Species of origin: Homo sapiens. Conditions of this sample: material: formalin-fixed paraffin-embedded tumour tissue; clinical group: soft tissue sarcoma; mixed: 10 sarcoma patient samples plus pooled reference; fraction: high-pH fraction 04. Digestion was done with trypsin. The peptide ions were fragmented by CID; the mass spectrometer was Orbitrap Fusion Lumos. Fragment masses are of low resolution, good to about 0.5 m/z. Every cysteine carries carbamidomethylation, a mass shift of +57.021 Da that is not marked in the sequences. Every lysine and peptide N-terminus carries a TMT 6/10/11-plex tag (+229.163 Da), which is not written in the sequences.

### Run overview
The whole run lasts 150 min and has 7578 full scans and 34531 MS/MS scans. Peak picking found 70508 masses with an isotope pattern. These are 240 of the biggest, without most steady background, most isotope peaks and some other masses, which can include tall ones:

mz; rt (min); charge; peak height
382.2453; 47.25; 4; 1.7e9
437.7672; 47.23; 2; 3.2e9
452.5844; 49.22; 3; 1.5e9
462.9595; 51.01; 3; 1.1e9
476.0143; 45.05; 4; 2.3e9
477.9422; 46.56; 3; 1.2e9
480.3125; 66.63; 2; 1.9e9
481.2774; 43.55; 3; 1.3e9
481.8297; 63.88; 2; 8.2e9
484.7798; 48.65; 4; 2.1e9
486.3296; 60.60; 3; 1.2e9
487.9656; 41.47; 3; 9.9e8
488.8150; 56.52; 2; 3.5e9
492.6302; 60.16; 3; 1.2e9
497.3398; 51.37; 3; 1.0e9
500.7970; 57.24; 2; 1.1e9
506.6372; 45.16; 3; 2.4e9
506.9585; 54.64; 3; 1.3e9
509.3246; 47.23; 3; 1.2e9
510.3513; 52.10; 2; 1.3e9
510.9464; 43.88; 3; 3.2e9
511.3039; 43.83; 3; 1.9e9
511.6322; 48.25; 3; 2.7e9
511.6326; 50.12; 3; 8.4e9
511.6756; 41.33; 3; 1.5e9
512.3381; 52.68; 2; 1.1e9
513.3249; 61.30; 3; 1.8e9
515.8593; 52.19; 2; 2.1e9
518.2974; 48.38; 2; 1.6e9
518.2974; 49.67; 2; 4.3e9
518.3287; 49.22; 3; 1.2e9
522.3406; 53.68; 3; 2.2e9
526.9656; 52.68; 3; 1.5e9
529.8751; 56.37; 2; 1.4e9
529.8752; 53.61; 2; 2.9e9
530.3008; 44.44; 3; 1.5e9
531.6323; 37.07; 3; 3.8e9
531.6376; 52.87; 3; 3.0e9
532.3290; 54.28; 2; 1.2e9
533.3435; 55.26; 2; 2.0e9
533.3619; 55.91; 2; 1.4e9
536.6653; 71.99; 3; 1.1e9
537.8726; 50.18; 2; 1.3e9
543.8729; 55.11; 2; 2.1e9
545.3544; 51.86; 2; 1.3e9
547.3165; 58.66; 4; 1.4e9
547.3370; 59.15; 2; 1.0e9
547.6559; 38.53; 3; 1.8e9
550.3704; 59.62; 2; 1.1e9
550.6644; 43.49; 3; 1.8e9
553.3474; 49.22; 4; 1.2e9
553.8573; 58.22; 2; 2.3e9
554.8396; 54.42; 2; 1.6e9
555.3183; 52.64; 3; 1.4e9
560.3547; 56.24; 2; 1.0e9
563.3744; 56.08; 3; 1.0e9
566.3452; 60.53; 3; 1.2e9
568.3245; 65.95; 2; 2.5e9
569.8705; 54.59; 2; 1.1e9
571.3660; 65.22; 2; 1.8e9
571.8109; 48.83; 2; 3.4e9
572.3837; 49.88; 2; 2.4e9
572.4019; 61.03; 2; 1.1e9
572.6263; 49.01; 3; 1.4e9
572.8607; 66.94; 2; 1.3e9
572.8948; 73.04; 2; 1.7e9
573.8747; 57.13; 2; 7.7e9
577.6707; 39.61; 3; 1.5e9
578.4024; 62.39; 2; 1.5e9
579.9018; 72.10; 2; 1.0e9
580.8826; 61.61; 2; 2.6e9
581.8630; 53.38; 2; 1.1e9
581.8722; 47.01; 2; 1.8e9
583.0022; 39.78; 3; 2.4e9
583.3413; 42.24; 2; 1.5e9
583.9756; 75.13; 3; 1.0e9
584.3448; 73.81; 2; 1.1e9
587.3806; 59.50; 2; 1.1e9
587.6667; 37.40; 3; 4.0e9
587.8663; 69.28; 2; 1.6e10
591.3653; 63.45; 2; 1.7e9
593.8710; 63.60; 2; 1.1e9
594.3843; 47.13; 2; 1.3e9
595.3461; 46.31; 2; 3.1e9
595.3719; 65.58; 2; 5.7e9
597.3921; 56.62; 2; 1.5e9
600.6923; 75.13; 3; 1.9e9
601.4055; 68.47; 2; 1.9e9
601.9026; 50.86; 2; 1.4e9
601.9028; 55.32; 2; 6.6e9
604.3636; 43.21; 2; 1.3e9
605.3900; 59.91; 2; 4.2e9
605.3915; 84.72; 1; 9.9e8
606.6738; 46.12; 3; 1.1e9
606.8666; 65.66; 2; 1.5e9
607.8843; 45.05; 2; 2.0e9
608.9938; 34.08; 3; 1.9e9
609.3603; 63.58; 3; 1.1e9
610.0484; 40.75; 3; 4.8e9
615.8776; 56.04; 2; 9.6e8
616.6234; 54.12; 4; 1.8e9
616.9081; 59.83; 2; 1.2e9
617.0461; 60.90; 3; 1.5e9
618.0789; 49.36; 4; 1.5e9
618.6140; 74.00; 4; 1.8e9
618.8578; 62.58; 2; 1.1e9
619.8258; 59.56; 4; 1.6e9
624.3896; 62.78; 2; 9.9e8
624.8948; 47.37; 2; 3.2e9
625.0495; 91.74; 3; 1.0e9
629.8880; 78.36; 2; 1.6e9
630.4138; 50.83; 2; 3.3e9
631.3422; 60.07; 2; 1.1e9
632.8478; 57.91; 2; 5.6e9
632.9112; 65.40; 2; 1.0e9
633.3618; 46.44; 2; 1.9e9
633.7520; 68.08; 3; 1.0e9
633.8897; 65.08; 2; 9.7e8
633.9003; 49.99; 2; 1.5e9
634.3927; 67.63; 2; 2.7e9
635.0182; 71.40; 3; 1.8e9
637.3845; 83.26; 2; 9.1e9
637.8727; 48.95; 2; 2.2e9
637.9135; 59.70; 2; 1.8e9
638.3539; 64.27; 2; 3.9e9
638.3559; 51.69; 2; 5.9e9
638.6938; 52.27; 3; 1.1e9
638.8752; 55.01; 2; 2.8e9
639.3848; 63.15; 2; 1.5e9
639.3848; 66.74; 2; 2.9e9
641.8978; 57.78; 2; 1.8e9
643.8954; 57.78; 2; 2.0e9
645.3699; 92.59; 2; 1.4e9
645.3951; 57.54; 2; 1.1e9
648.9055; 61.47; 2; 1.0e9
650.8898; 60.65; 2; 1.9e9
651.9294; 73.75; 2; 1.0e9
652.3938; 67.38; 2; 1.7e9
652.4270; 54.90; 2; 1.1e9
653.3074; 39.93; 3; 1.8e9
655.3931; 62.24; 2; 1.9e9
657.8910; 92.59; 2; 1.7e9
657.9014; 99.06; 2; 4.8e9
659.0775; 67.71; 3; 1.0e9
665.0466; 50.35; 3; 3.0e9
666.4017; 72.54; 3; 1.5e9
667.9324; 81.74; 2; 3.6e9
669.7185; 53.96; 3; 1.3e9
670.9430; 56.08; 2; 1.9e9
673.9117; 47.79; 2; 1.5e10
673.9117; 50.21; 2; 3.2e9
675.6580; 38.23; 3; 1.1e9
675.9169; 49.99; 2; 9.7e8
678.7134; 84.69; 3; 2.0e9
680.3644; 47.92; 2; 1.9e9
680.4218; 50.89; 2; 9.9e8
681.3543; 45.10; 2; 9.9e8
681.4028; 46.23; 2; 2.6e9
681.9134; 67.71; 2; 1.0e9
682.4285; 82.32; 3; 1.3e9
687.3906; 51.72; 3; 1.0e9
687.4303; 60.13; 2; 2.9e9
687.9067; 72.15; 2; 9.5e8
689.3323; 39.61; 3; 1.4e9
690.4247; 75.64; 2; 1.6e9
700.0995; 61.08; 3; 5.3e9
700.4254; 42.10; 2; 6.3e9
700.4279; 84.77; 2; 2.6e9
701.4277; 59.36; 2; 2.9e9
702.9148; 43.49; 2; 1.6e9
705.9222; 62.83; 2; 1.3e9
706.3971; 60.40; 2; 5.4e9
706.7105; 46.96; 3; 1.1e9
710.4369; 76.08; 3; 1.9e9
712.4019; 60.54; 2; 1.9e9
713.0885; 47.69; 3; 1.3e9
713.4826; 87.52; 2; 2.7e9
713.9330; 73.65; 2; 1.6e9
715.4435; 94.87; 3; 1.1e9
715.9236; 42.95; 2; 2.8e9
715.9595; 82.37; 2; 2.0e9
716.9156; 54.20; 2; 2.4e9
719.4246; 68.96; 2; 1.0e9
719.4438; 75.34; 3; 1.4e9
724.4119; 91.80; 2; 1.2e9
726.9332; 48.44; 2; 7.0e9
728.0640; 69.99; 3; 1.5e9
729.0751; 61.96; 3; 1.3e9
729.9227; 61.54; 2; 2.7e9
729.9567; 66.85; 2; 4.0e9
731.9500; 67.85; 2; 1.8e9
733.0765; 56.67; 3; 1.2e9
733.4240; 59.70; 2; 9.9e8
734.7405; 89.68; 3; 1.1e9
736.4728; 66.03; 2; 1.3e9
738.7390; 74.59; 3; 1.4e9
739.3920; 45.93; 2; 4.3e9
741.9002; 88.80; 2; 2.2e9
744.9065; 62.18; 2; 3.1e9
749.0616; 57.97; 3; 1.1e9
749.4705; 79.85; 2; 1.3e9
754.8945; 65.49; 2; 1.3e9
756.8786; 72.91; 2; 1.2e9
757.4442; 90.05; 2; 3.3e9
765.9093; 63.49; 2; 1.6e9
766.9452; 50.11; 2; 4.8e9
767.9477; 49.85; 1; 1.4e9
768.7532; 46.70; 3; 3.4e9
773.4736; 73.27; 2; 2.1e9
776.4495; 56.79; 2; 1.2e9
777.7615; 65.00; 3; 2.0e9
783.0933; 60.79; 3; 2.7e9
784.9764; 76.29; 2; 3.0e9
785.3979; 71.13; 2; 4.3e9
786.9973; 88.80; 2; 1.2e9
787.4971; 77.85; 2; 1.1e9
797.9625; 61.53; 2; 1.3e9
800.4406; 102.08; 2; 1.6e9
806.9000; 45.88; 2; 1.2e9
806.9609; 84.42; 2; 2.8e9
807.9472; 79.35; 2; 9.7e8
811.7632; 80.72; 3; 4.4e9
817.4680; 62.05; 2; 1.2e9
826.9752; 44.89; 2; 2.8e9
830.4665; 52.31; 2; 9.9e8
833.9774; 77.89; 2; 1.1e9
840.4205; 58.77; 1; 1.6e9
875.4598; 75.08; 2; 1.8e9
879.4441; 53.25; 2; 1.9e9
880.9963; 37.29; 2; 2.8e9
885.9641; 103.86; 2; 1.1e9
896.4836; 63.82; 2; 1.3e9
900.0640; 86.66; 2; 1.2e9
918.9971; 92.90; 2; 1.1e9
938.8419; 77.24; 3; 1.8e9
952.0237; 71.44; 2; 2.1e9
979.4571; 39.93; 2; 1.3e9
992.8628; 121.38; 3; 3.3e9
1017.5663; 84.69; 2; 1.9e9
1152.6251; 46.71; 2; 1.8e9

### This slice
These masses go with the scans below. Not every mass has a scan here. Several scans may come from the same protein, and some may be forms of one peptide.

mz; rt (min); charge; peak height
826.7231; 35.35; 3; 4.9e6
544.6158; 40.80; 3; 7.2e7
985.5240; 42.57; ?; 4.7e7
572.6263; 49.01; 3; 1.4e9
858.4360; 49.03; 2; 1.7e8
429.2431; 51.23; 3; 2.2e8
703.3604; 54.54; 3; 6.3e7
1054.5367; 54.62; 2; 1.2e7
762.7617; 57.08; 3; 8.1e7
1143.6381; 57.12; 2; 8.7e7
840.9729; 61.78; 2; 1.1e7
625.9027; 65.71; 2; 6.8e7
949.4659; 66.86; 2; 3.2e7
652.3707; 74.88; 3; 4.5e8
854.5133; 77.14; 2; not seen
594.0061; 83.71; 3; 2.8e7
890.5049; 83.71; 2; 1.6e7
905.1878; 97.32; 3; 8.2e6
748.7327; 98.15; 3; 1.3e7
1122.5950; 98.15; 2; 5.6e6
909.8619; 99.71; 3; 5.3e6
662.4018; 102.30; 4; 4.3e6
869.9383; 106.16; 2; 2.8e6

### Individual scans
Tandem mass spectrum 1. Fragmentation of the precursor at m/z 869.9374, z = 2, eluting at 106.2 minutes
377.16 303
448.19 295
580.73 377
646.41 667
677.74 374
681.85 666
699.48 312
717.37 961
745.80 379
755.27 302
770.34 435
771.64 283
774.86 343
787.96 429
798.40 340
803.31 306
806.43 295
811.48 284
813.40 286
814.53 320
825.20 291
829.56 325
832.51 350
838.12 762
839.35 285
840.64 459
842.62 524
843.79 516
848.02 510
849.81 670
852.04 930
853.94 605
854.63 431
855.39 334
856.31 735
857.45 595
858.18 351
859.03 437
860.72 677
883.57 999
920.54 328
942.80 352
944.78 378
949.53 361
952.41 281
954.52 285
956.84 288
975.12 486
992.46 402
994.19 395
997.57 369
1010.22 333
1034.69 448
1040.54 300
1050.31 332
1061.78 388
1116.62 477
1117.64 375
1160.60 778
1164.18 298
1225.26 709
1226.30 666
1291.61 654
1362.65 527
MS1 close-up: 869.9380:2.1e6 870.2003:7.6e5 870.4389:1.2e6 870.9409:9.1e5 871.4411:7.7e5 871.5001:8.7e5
Candidate peptides:
1. LNLEAINYMAADGD (prob. 0.99)
Source protein: Galectin-1 (LGALS1, P09382)
Explained peaks: b6 883.57, b8 1160.60, y8 856.31, p-18^2 860.72, b9 1291.61, b10 1362.65, b5 770.34, b7 997.57, b4 699.48, y4 377.16, y10 1040.54, y5 448.19, y9-17 952.41

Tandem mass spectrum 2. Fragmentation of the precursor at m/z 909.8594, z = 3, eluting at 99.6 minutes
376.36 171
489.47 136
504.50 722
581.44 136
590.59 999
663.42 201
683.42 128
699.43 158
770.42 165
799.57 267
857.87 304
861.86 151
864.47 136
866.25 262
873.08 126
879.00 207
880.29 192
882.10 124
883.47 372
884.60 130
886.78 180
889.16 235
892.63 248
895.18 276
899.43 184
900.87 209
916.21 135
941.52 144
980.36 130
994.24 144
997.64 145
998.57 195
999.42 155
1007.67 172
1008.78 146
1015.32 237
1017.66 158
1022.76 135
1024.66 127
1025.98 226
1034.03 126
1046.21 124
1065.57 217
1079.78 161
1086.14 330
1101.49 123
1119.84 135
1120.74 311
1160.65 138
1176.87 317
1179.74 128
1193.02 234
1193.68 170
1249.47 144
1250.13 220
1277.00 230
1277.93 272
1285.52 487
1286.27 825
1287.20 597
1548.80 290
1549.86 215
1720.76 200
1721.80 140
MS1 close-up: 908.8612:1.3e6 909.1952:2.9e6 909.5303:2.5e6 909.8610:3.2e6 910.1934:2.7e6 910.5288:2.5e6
Candidate peptides: unassigned

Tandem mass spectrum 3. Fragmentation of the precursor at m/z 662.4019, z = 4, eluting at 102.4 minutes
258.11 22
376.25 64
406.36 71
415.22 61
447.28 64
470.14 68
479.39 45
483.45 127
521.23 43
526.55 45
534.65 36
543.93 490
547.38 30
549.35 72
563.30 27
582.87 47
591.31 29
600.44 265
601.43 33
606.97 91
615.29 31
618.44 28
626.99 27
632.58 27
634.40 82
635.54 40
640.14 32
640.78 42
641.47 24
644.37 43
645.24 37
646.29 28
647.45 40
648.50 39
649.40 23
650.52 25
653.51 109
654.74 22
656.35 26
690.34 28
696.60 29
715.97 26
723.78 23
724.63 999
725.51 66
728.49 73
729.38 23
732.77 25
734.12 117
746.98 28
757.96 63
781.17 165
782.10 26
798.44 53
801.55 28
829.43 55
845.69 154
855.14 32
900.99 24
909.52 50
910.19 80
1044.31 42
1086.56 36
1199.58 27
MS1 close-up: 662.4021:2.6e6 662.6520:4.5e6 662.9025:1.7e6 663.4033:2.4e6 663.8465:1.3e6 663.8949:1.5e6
Candidate peptides:
1. QAADLTQELPSVLLLHQLAK (prob. 0.99)
Source protein: Beta-1,3-glucosyltransferase (B3GLCT, Q6Y288)
Explained peaks: y11^2 724.63, b8^2 543.93, b9^2 600.44, y12^2 781.17, y13^2 845.69, y11^3 or b3-17 483.45, y14^3 606.97, y15-18^3 634.40, b5 728.49, y2 447.28, y1 376.25, b6 829.43, y14^2 909.52, b17^2 1044.31, b8 1086.56, b4 615.29, b9 1199.58, b5+i 729.38

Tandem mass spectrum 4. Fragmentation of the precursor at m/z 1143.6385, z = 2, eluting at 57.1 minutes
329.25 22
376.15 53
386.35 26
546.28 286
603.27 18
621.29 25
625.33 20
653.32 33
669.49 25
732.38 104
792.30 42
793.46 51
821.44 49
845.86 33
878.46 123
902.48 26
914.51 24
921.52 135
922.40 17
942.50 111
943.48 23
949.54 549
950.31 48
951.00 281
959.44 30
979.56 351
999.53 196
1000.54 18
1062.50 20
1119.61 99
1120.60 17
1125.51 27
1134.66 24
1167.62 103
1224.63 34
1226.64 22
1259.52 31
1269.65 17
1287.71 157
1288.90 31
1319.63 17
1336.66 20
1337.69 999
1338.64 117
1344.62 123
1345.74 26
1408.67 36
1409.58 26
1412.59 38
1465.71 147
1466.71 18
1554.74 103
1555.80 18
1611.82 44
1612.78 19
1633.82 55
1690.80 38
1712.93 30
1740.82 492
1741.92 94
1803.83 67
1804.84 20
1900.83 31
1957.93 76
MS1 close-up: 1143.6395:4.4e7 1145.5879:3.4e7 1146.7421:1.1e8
Candidate peptides:
1. VGPP(ox)GPAGAP(ox)GPAGPLGEP(ox)GK (prob. 0.75)
Source protein: Collagen alpha-2(V) chain (COL5A2, P05997), if the peptide is right
Explained peaks: y12 1337.69, b9 949.54, b18 1740.82, y20^2 979.56, y3 546.28, y19^2 951.00, y8 999.53, b13 1287.71, y14 1465.71, a9 921.52, b8 878.46, b14 1344.62, y12+i 1338.64, y7 942.50, y5 or b6-18 732.38, b16 1554.74, y10 1167.62, b11 1119.61, b18+i 1741.92, y20 1957.93, y18 1803.83, y16 1633.82, y1 376.15, a7 793.46, b7 821.44, b17 1611.82, y17 1690.80, y13 1408.67, y11 1224.63, y17^2 845.86, b5 653.32, y19 1900.83, b13+i 1288.90, a18 1712.93, b2 386.35, y13+i 1409.58, b14+i 1345.74, y18^2 902.48, y12^2 669.49, p-18^2 1134.66, y7+i 943.48, b1 329.25, b10 1062.50, y18+i 1804.84, a5 625.33, b17+i 1612.78, y8+i 1000.54, y14+i 1466.71, b16+i 1555.80, b11+i 1120.60, b13-18 1269.65, y12-18 1319.63

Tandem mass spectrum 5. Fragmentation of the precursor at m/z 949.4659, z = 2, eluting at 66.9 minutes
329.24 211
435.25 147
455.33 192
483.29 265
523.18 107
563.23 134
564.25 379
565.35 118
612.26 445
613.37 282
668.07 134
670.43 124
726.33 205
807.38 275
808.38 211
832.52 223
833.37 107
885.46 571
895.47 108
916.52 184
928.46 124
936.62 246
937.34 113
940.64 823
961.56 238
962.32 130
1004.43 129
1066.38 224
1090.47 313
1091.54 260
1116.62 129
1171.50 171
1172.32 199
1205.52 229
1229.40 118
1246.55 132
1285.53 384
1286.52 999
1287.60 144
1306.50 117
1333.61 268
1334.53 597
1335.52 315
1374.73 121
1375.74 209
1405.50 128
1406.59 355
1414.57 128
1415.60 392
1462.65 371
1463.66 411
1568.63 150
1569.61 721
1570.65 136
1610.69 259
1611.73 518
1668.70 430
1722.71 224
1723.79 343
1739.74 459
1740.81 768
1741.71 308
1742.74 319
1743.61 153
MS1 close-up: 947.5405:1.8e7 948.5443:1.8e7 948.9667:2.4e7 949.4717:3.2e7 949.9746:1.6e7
Candidate peptides:
1. GPVEGYEEN(deam)EEFLR (prob. 0.85)
Source protein: Multifunctional methyltransferase subunit TRM112-like protein (TRMT112, Q9UI30)
Explained peaks: y10 1286.52, p-18^2 940.64, b10 1334.53, y13 1611.73, b4 612.26, b11 1463.66, y11 1415.60, y4 564.25, b13 1723.79, b10+i 1335.52, b8 1090.47, b3 483.29, b8+i 1091.54, b12 1610.69, b7 961.56, b9 1205.52, y8 1066.38, b6 832.52, y6 808.38, a3 455.33, y3 435.25, y10+i 1287.60, y9 1229.40, y4+i 565.35, y7 937.34, b6+i 833.37

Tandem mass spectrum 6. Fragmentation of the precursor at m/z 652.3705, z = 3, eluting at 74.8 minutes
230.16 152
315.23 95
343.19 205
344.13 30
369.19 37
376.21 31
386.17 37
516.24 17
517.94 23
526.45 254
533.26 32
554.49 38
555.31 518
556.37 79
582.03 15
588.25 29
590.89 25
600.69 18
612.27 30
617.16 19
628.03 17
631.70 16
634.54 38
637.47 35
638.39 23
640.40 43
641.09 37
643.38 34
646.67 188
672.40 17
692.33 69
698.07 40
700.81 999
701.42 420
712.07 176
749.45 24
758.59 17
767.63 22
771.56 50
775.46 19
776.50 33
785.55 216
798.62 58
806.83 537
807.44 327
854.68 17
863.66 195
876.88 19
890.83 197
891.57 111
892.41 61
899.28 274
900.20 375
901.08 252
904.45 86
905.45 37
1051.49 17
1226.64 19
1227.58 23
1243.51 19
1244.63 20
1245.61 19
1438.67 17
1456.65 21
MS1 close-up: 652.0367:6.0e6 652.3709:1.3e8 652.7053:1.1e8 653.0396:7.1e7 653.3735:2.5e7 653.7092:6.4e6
Candidate peptides: no peptide assigned

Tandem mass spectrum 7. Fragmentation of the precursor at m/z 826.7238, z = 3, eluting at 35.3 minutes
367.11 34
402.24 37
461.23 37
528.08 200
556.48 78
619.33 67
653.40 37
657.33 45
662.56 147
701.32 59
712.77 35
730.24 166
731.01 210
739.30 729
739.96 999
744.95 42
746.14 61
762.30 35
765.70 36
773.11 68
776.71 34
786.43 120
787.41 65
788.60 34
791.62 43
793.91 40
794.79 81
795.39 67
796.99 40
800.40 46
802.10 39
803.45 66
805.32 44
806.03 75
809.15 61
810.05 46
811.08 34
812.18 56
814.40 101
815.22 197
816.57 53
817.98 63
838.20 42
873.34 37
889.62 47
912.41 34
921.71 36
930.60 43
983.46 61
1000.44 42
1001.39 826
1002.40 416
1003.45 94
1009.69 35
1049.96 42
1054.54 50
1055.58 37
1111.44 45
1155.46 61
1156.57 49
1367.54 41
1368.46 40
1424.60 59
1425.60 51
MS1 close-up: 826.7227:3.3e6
Candidate peptides:
1. GDP(ox)GEDGQPGPDGPP(ox)GPAGTTGQR (prob. 0.30)
2. GDP(ox)GEDGQPGPDGPPGP(ox)AGTTGQR (prob. 0.05)
These differ only in where the modification sits.
Source protein: Collagen alpha-2(V) chain (COL5A2, P05997), if the peptide is right
Explained peaks, assuming the first: b8 1001.39, y16^2 739.30, b8+i 1002.40, y11^2 528.08, y16-18^2 730.24, y14^2 662.56, y17-18^2 or y17-17^2 794.79, y12^2 556.48, y6 619.33, y17^2 803.45, b15^2 817.98, b10 1155.46, b8-18 983.46, b13 1424.60, b5 701.32, b13+i 1425.60, y11 1054.54, b10+i 1156.57, y19^2 889.62, y12 1111.44, b18^2 930.60, b12 1367.54, b12+i 1368.46, b2 402.24, b7 873.34, y4 461.23, y11+i 1055.58, b13^2 712.77

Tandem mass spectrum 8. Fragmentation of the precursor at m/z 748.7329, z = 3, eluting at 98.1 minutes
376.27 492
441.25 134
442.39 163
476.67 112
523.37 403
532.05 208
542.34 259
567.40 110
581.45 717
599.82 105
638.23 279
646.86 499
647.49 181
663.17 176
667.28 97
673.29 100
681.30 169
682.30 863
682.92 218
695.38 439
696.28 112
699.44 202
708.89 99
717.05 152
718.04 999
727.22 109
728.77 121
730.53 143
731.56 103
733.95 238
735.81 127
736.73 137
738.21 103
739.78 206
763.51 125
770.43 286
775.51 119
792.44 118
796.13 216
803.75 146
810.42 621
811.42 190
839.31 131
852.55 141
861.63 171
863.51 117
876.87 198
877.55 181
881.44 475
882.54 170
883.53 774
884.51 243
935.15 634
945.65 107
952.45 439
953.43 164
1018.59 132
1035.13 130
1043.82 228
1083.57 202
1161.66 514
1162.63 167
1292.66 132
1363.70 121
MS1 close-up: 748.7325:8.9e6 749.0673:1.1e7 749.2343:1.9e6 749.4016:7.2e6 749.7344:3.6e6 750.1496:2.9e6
Relative to scan 1, the neutral mass is about 505.32 Da heavier. The peaks in common include scan 1's b4, b5 and b6.
Candidate peptides:
1. LNLEAIN(deam)YMAADGDFK (prob. 0.90)
Source protein: Galectin-1 (LGALS1, P09382)
Explained peaks: b11^2 718.04, b10^2 682.30, b6 883.53, b8^2 581.45, b15^2 935.15, y5 810.42, b8 1161.66, b9^2 646.86, y1 376.27, y6 881.44, y4 695.38, y7 952.45, y2 523.37, b5 770.43, a3 or y8^2 542.34, b6+i 884.51, y8 1083.57, b4 699.44, y5+i 811.42, b14^2 861.63, y6+i 882.54, y10^2 681.30, b8+i 1162.63, y7+i 953.43, b14-18^2 852.55, y6^2 441.25, b9 1292.66, b10 1363.70, b12^2 775.51, y5-18 792.44, y4+i 696.28, b11-18^2 708.89

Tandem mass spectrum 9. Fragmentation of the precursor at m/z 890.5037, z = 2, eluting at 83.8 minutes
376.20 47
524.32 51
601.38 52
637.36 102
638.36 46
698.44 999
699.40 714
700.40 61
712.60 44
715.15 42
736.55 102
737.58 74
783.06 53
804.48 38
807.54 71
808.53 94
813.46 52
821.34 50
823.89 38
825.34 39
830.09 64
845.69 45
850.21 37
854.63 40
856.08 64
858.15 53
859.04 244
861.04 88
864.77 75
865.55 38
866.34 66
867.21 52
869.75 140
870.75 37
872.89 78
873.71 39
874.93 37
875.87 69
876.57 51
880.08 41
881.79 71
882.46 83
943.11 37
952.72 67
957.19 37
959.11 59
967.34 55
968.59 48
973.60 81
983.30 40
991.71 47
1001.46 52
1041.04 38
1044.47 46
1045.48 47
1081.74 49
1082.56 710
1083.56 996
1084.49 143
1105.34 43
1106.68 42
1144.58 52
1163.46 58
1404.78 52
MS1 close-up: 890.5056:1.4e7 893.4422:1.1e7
Candidate peptides:
1. FFIVACDPPQK (prob. 0.99)
Source protein: Ribonuclease K6 (RNASE6, Q93091)
Explained peaks: y4 698.44, b7 1082.56, b4 736.55, b3 637.36, p-17^2 882.46, y6 973.60, b5 807.54, y5 813.46, y3 601.38, b10 1404.78, b2 524.32, y1 376.20, y7 1044.47, b3+i 638.36

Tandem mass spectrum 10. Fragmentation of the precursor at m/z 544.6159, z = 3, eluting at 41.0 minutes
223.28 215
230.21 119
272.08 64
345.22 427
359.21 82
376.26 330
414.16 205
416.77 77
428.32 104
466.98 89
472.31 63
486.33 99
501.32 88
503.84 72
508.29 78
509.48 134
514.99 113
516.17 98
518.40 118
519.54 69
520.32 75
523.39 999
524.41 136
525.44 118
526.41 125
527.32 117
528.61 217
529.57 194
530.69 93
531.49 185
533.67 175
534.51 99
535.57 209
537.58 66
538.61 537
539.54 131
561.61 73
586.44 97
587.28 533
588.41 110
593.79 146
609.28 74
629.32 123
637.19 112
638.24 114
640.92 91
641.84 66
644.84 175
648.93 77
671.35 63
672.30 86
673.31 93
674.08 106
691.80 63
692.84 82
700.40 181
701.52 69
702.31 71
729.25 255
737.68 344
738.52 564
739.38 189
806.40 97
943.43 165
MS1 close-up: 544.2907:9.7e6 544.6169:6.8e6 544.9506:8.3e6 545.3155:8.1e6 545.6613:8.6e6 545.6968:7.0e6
Candidate peptides:
1. ELDIAGDEDNRR (prob. 0.99)
Source protein: SH3 domain-binding glutamic acid-rich protein (SH3BGR, P55822)
Explained peaks: y9^2 523.39, p-18^3 538.61, b3 587.28, y5^2 345.22, b11^2 729.25, y3^2 223.28, b4 700.40, b7 943.43, y11^2 637.19, b3+i 588.41, y8^2 466.98, y5-17 or a4 672.30, b1 359.21, b4+i 701.52, y5-18 671.35

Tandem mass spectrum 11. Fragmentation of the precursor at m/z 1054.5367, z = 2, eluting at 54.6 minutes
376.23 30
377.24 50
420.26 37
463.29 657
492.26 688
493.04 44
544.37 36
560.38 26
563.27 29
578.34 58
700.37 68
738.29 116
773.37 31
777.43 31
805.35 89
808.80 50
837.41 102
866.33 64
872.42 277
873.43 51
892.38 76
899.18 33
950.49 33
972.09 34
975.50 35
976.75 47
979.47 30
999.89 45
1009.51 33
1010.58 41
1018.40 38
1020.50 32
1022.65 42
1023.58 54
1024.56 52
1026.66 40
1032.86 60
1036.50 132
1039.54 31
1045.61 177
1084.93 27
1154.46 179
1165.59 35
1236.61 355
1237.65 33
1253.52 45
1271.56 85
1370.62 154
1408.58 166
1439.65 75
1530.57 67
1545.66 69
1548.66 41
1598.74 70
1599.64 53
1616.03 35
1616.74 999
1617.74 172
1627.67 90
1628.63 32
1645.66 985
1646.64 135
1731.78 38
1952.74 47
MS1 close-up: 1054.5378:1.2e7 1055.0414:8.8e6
Candidate peptides:
1. FN(deam)AHGDANTIVCN(deam)SK (prob. 0.99)
Source protein: Galectin-1 (LGALS1, P09382)
Explained peaks: y13 1616.74, b13 1645.66, b2 492.26, y2 463.29, y9 1236.61, b6 872.42, p-18^2 1045.61, y13+i 1617.74, y11 1408.58, b11 1370.62, b13+i 1646.64, y4 738.29, y5 837.41, b13-18 1627.67, b10 1271.56, y13-18 1598.74, y12 1545.66, b4 700.37, b12 1530.57, y14^2 866.33, y3 578.34, b6+i 873.43, b1 377.24, y13^2 808.80, b10-18 1253.52, y14 1731.78, y8 1165.59, y9+i 1237.65, y6 950.49, y12^2 773.37, b8-18 1039.54, y1 376.23, b3 563.27, y3-18 560.38

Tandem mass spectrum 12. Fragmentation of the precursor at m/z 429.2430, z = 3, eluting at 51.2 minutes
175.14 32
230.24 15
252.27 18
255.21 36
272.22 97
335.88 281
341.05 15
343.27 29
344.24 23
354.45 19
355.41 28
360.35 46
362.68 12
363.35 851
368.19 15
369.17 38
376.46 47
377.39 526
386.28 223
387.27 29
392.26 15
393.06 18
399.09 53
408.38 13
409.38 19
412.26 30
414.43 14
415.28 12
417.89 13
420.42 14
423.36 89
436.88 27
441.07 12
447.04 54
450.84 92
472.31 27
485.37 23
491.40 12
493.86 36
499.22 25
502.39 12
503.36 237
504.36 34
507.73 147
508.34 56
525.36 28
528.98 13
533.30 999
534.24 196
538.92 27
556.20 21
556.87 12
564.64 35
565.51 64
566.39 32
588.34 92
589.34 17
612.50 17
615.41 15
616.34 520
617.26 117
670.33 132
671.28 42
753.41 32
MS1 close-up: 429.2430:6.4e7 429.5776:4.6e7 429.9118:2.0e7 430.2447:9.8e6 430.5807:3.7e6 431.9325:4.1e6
Candidate peptides:
1. LCLHFNPR (prob. 0.99)
Source protein: Galectin-1 (LGALS1, P09382)
Explained peaks: y4 533.30, b4^2 377.39, b3 616.34, y5^2 335.88, b2 503.36, y3 386.28, y4+i 534.24, b6^2 507.73, y5 670.33, b3+i 617.26, y2 272.22, b5^2 450.84, a3 588.34, p-18^3 423.36, y5+i 671.28, y3-17 369.17, y2-17 255.21, b2+i 504.36, b4 753.41, y1 175.14, b1 343.27, y3+i 387.27, y7^2 472.31, b2-18 485.37

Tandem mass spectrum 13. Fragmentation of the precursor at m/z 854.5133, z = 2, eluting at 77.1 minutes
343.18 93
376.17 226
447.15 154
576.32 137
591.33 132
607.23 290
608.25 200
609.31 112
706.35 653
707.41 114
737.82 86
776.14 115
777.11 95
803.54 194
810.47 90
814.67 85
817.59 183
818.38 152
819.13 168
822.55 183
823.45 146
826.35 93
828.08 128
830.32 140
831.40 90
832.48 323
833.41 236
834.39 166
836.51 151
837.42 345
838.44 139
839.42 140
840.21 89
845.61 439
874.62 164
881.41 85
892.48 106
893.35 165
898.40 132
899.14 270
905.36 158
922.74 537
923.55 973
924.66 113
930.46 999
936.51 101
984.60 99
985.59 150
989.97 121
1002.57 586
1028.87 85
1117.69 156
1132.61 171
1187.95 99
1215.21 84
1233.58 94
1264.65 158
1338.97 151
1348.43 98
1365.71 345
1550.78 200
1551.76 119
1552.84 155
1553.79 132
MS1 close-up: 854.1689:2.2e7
Candidate peptides:
1. ITFDQANLTVK (prob. 0.99)
Source protein: Galectin-1 (LGALS1, P09382)
Explained peaks: b4 706.35, y7 1002.57, p-18^2 845.61, y10 1365.71, y1 376.17, y5 803.54, b8 1132.61, y6 874.62, b6 905.36, y9 1264.65, y8 1117.69, y7-17 985.59, y3 576.32, b3 591.33, b4+i 707.41, y7-18 984.60, b9 1233.58, b1 343.18

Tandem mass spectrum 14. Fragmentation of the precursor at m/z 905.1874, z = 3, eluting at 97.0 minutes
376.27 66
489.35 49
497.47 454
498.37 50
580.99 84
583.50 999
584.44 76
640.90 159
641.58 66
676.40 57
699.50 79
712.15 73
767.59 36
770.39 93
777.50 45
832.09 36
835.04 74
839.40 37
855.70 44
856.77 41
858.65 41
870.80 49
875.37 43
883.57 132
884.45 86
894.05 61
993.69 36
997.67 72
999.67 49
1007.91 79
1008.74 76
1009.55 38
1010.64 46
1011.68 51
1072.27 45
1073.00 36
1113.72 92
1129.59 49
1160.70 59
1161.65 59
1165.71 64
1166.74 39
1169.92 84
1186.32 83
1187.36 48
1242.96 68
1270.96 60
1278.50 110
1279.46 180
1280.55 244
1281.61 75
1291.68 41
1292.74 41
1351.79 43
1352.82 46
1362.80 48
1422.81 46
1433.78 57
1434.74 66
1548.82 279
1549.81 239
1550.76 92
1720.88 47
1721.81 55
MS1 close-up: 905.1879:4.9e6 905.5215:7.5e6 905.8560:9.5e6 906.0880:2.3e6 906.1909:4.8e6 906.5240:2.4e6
Against scan 1, this peptide measures about 974.68 Da heavier. Shared peaks include scan 1's b4, b5, b6, b7, b8, b9 and b10. Moved by the same mass: scan 1's y4 to 1351.79 (y8 here), y5 to 1422.81 (y9 here).
Candidate peptides:
1. LNLEAINYMAADGDFKIK (prob. 0.99)
Source protein: Galectin-1 (LGALS1, P09382)
Explained peaks: y6^2 583.50, y4^2 497.47, b12 1548.82, y7 1280.55, b12+i 1549.81, y7^2 640.90, b6 883.57, b5 770.39, b6+i 884.45, b8^2 580.99, b17^2 1169.92, y17^2 1186.32, b4 699.50, y7+i 1281.61, y9^2 712.15, b7 997.67, y1 376.27, y6 1165.71, b8 1160.70, b11 1433.78, y8^2 676.40, b14+i 1721.81, y2 489.35, b10 1362.80, b14 1720.88, y9 1422.81, y10^2 777.50, y8 1351.79, b9 1291.68, b9+i 1292.74, y6+i 1166.74, y4 993.69

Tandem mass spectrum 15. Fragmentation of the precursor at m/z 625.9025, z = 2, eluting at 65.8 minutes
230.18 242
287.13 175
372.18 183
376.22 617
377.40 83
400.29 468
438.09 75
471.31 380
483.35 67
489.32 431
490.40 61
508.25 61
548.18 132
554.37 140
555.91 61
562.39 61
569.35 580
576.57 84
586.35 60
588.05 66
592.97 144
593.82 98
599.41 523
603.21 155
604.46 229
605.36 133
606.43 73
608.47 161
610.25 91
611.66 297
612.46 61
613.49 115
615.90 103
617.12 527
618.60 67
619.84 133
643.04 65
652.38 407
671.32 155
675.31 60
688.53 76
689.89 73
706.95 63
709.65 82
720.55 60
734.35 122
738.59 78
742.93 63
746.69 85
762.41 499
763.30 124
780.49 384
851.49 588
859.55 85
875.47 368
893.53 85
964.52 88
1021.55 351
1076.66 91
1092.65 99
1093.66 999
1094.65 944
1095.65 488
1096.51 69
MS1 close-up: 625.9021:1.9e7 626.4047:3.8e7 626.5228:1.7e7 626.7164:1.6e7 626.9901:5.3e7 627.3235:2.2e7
Candidate peptides:
1. GLAQYLK (prob. 0.99)
Source protein: Transcription elongation factor A protein-like 2 (TCEAL2, Q9H3H9)
Explained peaks: y1 376.22, y5 851.49, p-18^2 617.12, b4 599.41, b5 762.41, b2 400.29, y2 489.32, y3 652.38, y4 780.49, b3 471.31, b6 875.47, a2 372.18, b1 287.13, b5+i 763.30, y6 964.52, y1+i 377.40, y2+i 490.40

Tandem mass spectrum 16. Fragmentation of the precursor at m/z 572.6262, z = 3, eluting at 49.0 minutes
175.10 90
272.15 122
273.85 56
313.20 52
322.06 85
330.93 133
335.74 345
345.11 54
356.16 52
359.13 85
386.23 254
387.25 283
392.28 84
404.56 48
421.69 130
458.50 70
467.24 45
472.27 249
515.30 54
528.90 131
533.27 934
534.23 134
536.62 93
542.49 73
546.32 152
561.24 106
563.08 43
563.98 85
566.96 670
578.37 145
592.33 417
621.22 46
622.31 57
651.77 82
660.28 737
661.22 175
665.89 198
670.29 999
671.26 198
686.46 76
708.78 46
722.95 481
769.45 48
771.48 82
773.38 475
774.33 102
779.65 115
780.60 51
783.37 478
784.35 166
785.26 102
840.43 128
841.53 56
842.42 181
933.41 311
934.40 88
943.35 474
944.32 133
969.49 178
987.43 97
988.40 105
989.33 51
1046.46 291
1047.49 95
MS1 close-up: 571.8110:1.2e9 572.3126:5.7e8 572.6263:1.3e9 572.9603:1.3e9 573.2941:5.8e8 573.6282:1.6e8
Against scan 12, the neutral mass is about 430.15 Da heavier. The peaks in common include that scan's y1, y2, y3, y4, y5, y5^2 and y7^2. Moved by the same mass, divided by the ion's charge: that scan's b1 to 773.38 (b5 here), b2 to 933.41 (b6 here), b3 to 1046.46 (b7 here), b4^2 to 592.33 (b8^2 here), b5^2 to 665.89 (b9^2 here).
Candidate peptides:
1. DSNNLCLHFNPR (prob. 0.99)
Source protein: Galectin-1 (LGALS1, P09382)
Explained peaks: y5 670.29, y4 533.27, b4 660.28, p-18^3 566.96, b10^2 722.95, y6 783.37, b5 773.38, y7 943.35, b8^2 592.33, y5^2 335.74, b6 933.41, b7 1046.46, y3 386.23, y7^2 472.27, y5+i 671.26, b9^2 665.89, b4+i 661.22, y6+i 784.35, b3 546.32, y4+i 534.23, y7+i 944.32, y8^2 528.90, y2 272.15, b5+i 774.33, b7+i 1047.49, y1 175.10, b6+i 934.40, y6^2 392.28, b11^2 771.48, y11^2 686.46, b1 345.11, b6^2 467.24

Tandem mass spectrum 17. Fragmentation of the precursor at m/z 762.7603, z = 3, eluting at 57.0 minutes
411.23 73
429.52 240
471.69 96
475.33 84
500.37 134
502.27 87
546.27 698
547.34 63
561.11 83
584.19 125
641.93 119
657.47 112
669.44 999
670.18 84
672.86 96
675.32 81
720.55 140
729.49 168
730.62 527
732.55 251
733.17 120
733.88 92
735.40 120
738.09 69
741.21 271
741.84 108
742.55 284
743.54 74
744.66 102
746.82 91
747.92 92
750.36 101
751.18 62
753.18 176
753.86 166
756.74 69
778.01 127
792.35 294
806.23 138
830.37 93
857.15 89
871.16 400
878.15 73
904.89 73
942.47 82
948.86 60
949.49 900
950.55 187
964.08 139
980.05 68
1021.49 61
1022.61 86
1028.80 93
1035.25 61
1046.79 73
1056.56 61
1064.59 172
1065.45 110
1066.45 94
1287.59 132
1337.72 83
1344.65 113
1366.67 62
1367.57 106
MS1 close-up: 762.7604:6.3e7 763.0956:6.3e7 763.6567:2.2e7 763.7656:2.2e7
Candidate peptides:
1. VGPP(ox)GPAGAP(ox)GPAGPLGEP(ox)GK (prob. 0.65)
Source protein: Collagen alpha-2(V) chain (COL5A2, P05997), if the peptide is right
Explained peaks: y12^2 669.44, b9 949.49, y3 546.27, b18^2 871.16, b9+i 950.55, y8^2 500.37, b13 1287.59, b16^2 778.01, y10^2 584.19, b14 1344.65, b6 750.36, b14^2 672.86, y7^2 471.69, y14^2 733.88, y12 1337.72, y7 942.47, y4 675.32, b7^2 411.23, p-18^3 756.74, y3+i 547.34, b6+i 751.18

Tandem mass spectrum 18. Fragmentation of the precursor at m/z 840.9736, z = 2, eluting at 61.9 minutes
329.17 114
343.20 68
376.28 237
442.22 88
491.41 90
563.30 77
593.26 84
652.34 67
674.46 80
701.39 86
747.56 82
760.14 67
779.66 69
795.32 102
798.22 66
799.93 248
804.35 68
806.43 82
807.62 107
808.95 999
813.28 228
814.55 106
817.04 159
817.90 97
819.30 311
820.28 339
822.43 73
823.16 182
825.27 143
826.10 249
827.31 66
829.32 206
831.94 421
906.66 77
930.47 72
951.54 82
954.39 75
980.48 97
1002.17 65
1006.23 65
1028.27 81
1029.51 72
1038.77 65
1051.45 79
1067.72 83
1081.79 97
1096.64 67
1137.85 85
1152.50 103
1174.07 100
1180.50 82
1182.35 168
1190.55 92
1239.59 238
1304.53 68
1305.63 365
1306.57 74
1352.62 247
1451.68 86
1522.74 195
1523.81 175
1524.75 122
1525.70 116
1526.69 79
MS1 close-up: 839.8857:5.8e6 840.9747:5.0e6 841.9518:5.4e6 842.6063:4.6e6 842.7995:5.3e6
Candidate peptides:
1. VISTACSLEDK (prob. 0.99)
Source protein: Quinone oxidoreductase-like protein 1 (CRYZL1, O95825)
Explained peaks: p-18^2 831.94, b10 1305.63, y5 820.28, y10 1352.62, y9 1239.59, y1 376.28, b1 329.17, y8 1152.50, y6 980.48, b9 1190.55, b2 442.22, b5 701.39, y7 1051.45, b10+i 1306.57, b7-18 930.47

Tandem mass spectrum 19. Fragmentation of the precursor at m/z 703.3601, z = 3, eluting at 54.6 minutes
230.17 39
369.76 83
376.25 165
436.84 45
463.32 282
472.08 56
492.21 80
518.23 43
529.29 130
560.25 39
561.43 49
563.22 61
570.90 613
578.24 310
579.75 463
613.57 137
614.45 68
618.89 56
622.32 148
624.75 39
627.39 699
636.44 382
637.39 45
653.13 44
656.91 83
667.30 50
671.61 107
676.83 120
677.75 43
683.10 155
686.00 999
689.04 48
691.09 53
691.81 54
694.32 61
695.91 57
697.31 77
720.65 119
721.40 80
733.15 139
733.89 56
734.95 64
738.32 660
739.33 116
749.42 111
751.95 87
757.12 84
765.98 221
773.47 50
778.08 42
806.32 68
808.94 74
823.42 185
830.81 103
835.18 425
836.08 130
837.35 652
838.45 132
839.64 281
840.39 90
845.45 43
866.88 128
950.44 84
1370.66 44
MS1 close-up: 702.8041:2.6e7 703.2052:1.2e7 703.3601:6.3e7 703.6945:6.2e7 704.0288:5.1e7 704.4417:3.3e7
Same neutral mass as scan 11, at another charge and at about the same time. Shared peaks include that scan's y1, y2, y3, y4, y5, y6, y12^2 and y13^2.
Candidate peptides:
1. FN(deam)AHGDANTIVCN(deam)SK (prob. 0.90)
Source protein: Galectin-1 (LGALS1, P09382)
Explained peaks: b11^2 686.00, b10-18^2 627.39, y4 738.32, y5 837.35, b9-18^2 570.90, b9^2 579.75, b10^2 636.44, y3 578.24, y2 463.32, b12^2 765.98, b13^2 823.42, y1 376.25, y5+i 838.45, b8^2 529.29, b14^2 or y14^2 866.88, y10^2 or b11-18^2 676.83, y6 950.44, y4^2 369.76, y4-17 721.40, b2 492.21, p-18^3 697.31, y13^2 808.94, b3 563.22, y11-18^2 695.91, y9^2 618.89, b7^2 472.08, y10-18^2 667.30, y12^2 773.47, b6^2 436.84, b11 1370.66, y3-18 560.25

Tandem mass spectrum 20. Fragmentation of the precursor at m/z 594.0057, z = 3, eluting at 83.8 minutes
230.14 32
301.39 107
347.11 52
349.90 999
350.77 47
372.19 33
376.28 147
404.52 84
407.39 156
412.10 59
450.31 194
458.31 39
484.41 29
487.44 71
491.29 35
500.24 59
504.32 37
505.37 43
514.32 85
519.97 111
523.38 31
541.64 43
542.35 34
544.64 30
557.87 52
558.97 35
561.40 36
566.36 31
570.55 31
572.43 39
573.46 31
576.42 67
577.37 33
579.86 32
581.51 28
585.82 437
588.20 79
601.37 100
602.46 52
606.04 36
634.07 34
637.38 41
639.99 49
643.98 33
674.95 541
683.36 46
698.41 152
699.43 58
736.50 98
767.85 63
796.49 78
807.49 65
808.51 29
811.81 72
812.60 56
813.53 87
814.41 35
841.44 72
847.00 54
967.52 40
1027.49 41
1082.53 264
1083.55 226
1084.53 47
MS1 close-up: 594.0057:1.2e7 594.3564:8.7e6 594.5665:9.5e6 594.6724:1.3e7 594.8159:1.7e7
The same neutral mass as scan 9, at another charge and at about the same time. The peaks in common include that scan's b3, b4, b5, b7, y1, y3, y4 and y5.
Candidate peptides:
1. FFIVACDPPQK (prob. 0.99)
Source protein: Ribonuclease K6 (RNASE6, Q93091)
Explained peaks: y4^2 349.90, b7 1082.53, b7+i 1083.55, y5^2 407.39, y4 698.41, y1 376.28, y3^2 301.39, y3 601.37, b4 736.50, y5 813.53, b5^2 404.52, b5 807.49, y4+i 699.43, y3+i 602.46, b3 637.38, b6 967.52, y8^2 572.43, y2 504.32, y5+i 814.41, b6^2 484.41, b5+i 808.51

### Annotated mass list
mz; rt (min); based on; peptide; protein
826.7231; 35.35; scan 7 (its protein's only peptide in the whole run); GDP(ox)GEDGQPGPDGPP(ox)GPAGTTGQR (only a guess); COL5A2, if the peptide is right (rests on one peptide)
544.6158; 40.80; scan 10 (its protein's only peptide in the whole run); ELDIAGDEDNRR; SH3BGR (rests on one peptide)
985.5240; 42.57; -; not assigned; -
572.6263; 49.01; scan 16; DSNNLCLHFNPR; LGALS1
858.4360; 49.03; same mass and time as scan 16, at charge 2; DSNNLCLHFNPR; LGALS1
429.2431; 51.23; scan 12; LCLHFNPR; LGALS1
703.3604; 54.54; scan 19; FN(deam)AHGDANTIVCN(deam)SK; LGALS1
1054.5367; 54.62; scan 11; FN(deam)AHGDANTIVCN(deam)SK; LGALS1
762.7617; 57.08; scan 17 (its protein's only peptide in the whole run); VGPP(ox)GPAGAP(ox)GPAGPLGEP(ox)GK (uncertain); COL5A2, if the peptide is right (rests on one peptide)
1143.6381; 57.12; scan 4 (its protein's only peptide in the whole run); VGPP(ox)GPAGAP(ox)GPAGPLGEP(ox)GK (uncertain); COL5A2, if the peptide is right (rests on one peptide)
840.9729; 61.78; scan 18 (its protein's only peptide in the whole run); VISTACSLEDK; CRYZL1 (rests on one peptide)
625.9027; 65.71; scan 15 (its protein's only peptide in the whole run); GLAQYLK; TCEAL2 (rests on one peptide)
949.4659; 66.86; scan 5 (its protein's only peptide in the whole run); GPVEGYEEN(deam)EEFLR; TRMT112 (rests on one peptide)
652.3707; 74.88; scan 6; not assigned; -
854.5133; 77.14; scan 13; ITFDQANLTVK; LGALS1
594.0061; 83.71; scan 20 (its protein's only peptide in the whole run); FFIVACDPPQK; RNASE6 (rests on one peptide)
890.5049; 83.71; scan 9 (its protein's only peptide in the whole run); FFIVACDPPQK; RNASE6 (rests on one peptide)
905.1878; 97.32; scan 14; LNLEAINYMAADGDFKIK; LGALS1
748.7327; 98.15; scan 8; LNLEAIN(deam)YMAADGDFK; LGALS1
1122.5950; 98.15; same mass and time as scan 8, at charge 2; LNLEAIN(deam)YMAADGDFK; LGALS1
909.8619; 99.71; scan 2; not assigned; -
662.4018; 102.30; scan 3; QAADLTQELPSVLLLHQLAK; B3GLCT
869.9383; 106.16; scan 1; LNLEAINYMAADGD; LGALS1

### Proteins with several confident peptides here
- Scans 1, 8, 11, 12, 13, 14, 16 and 19: 7 peptides of Galectin-1 (LGALS1, P09382). These scans cover residues 38-64, 90-100 and 113-130 of its 135 residues.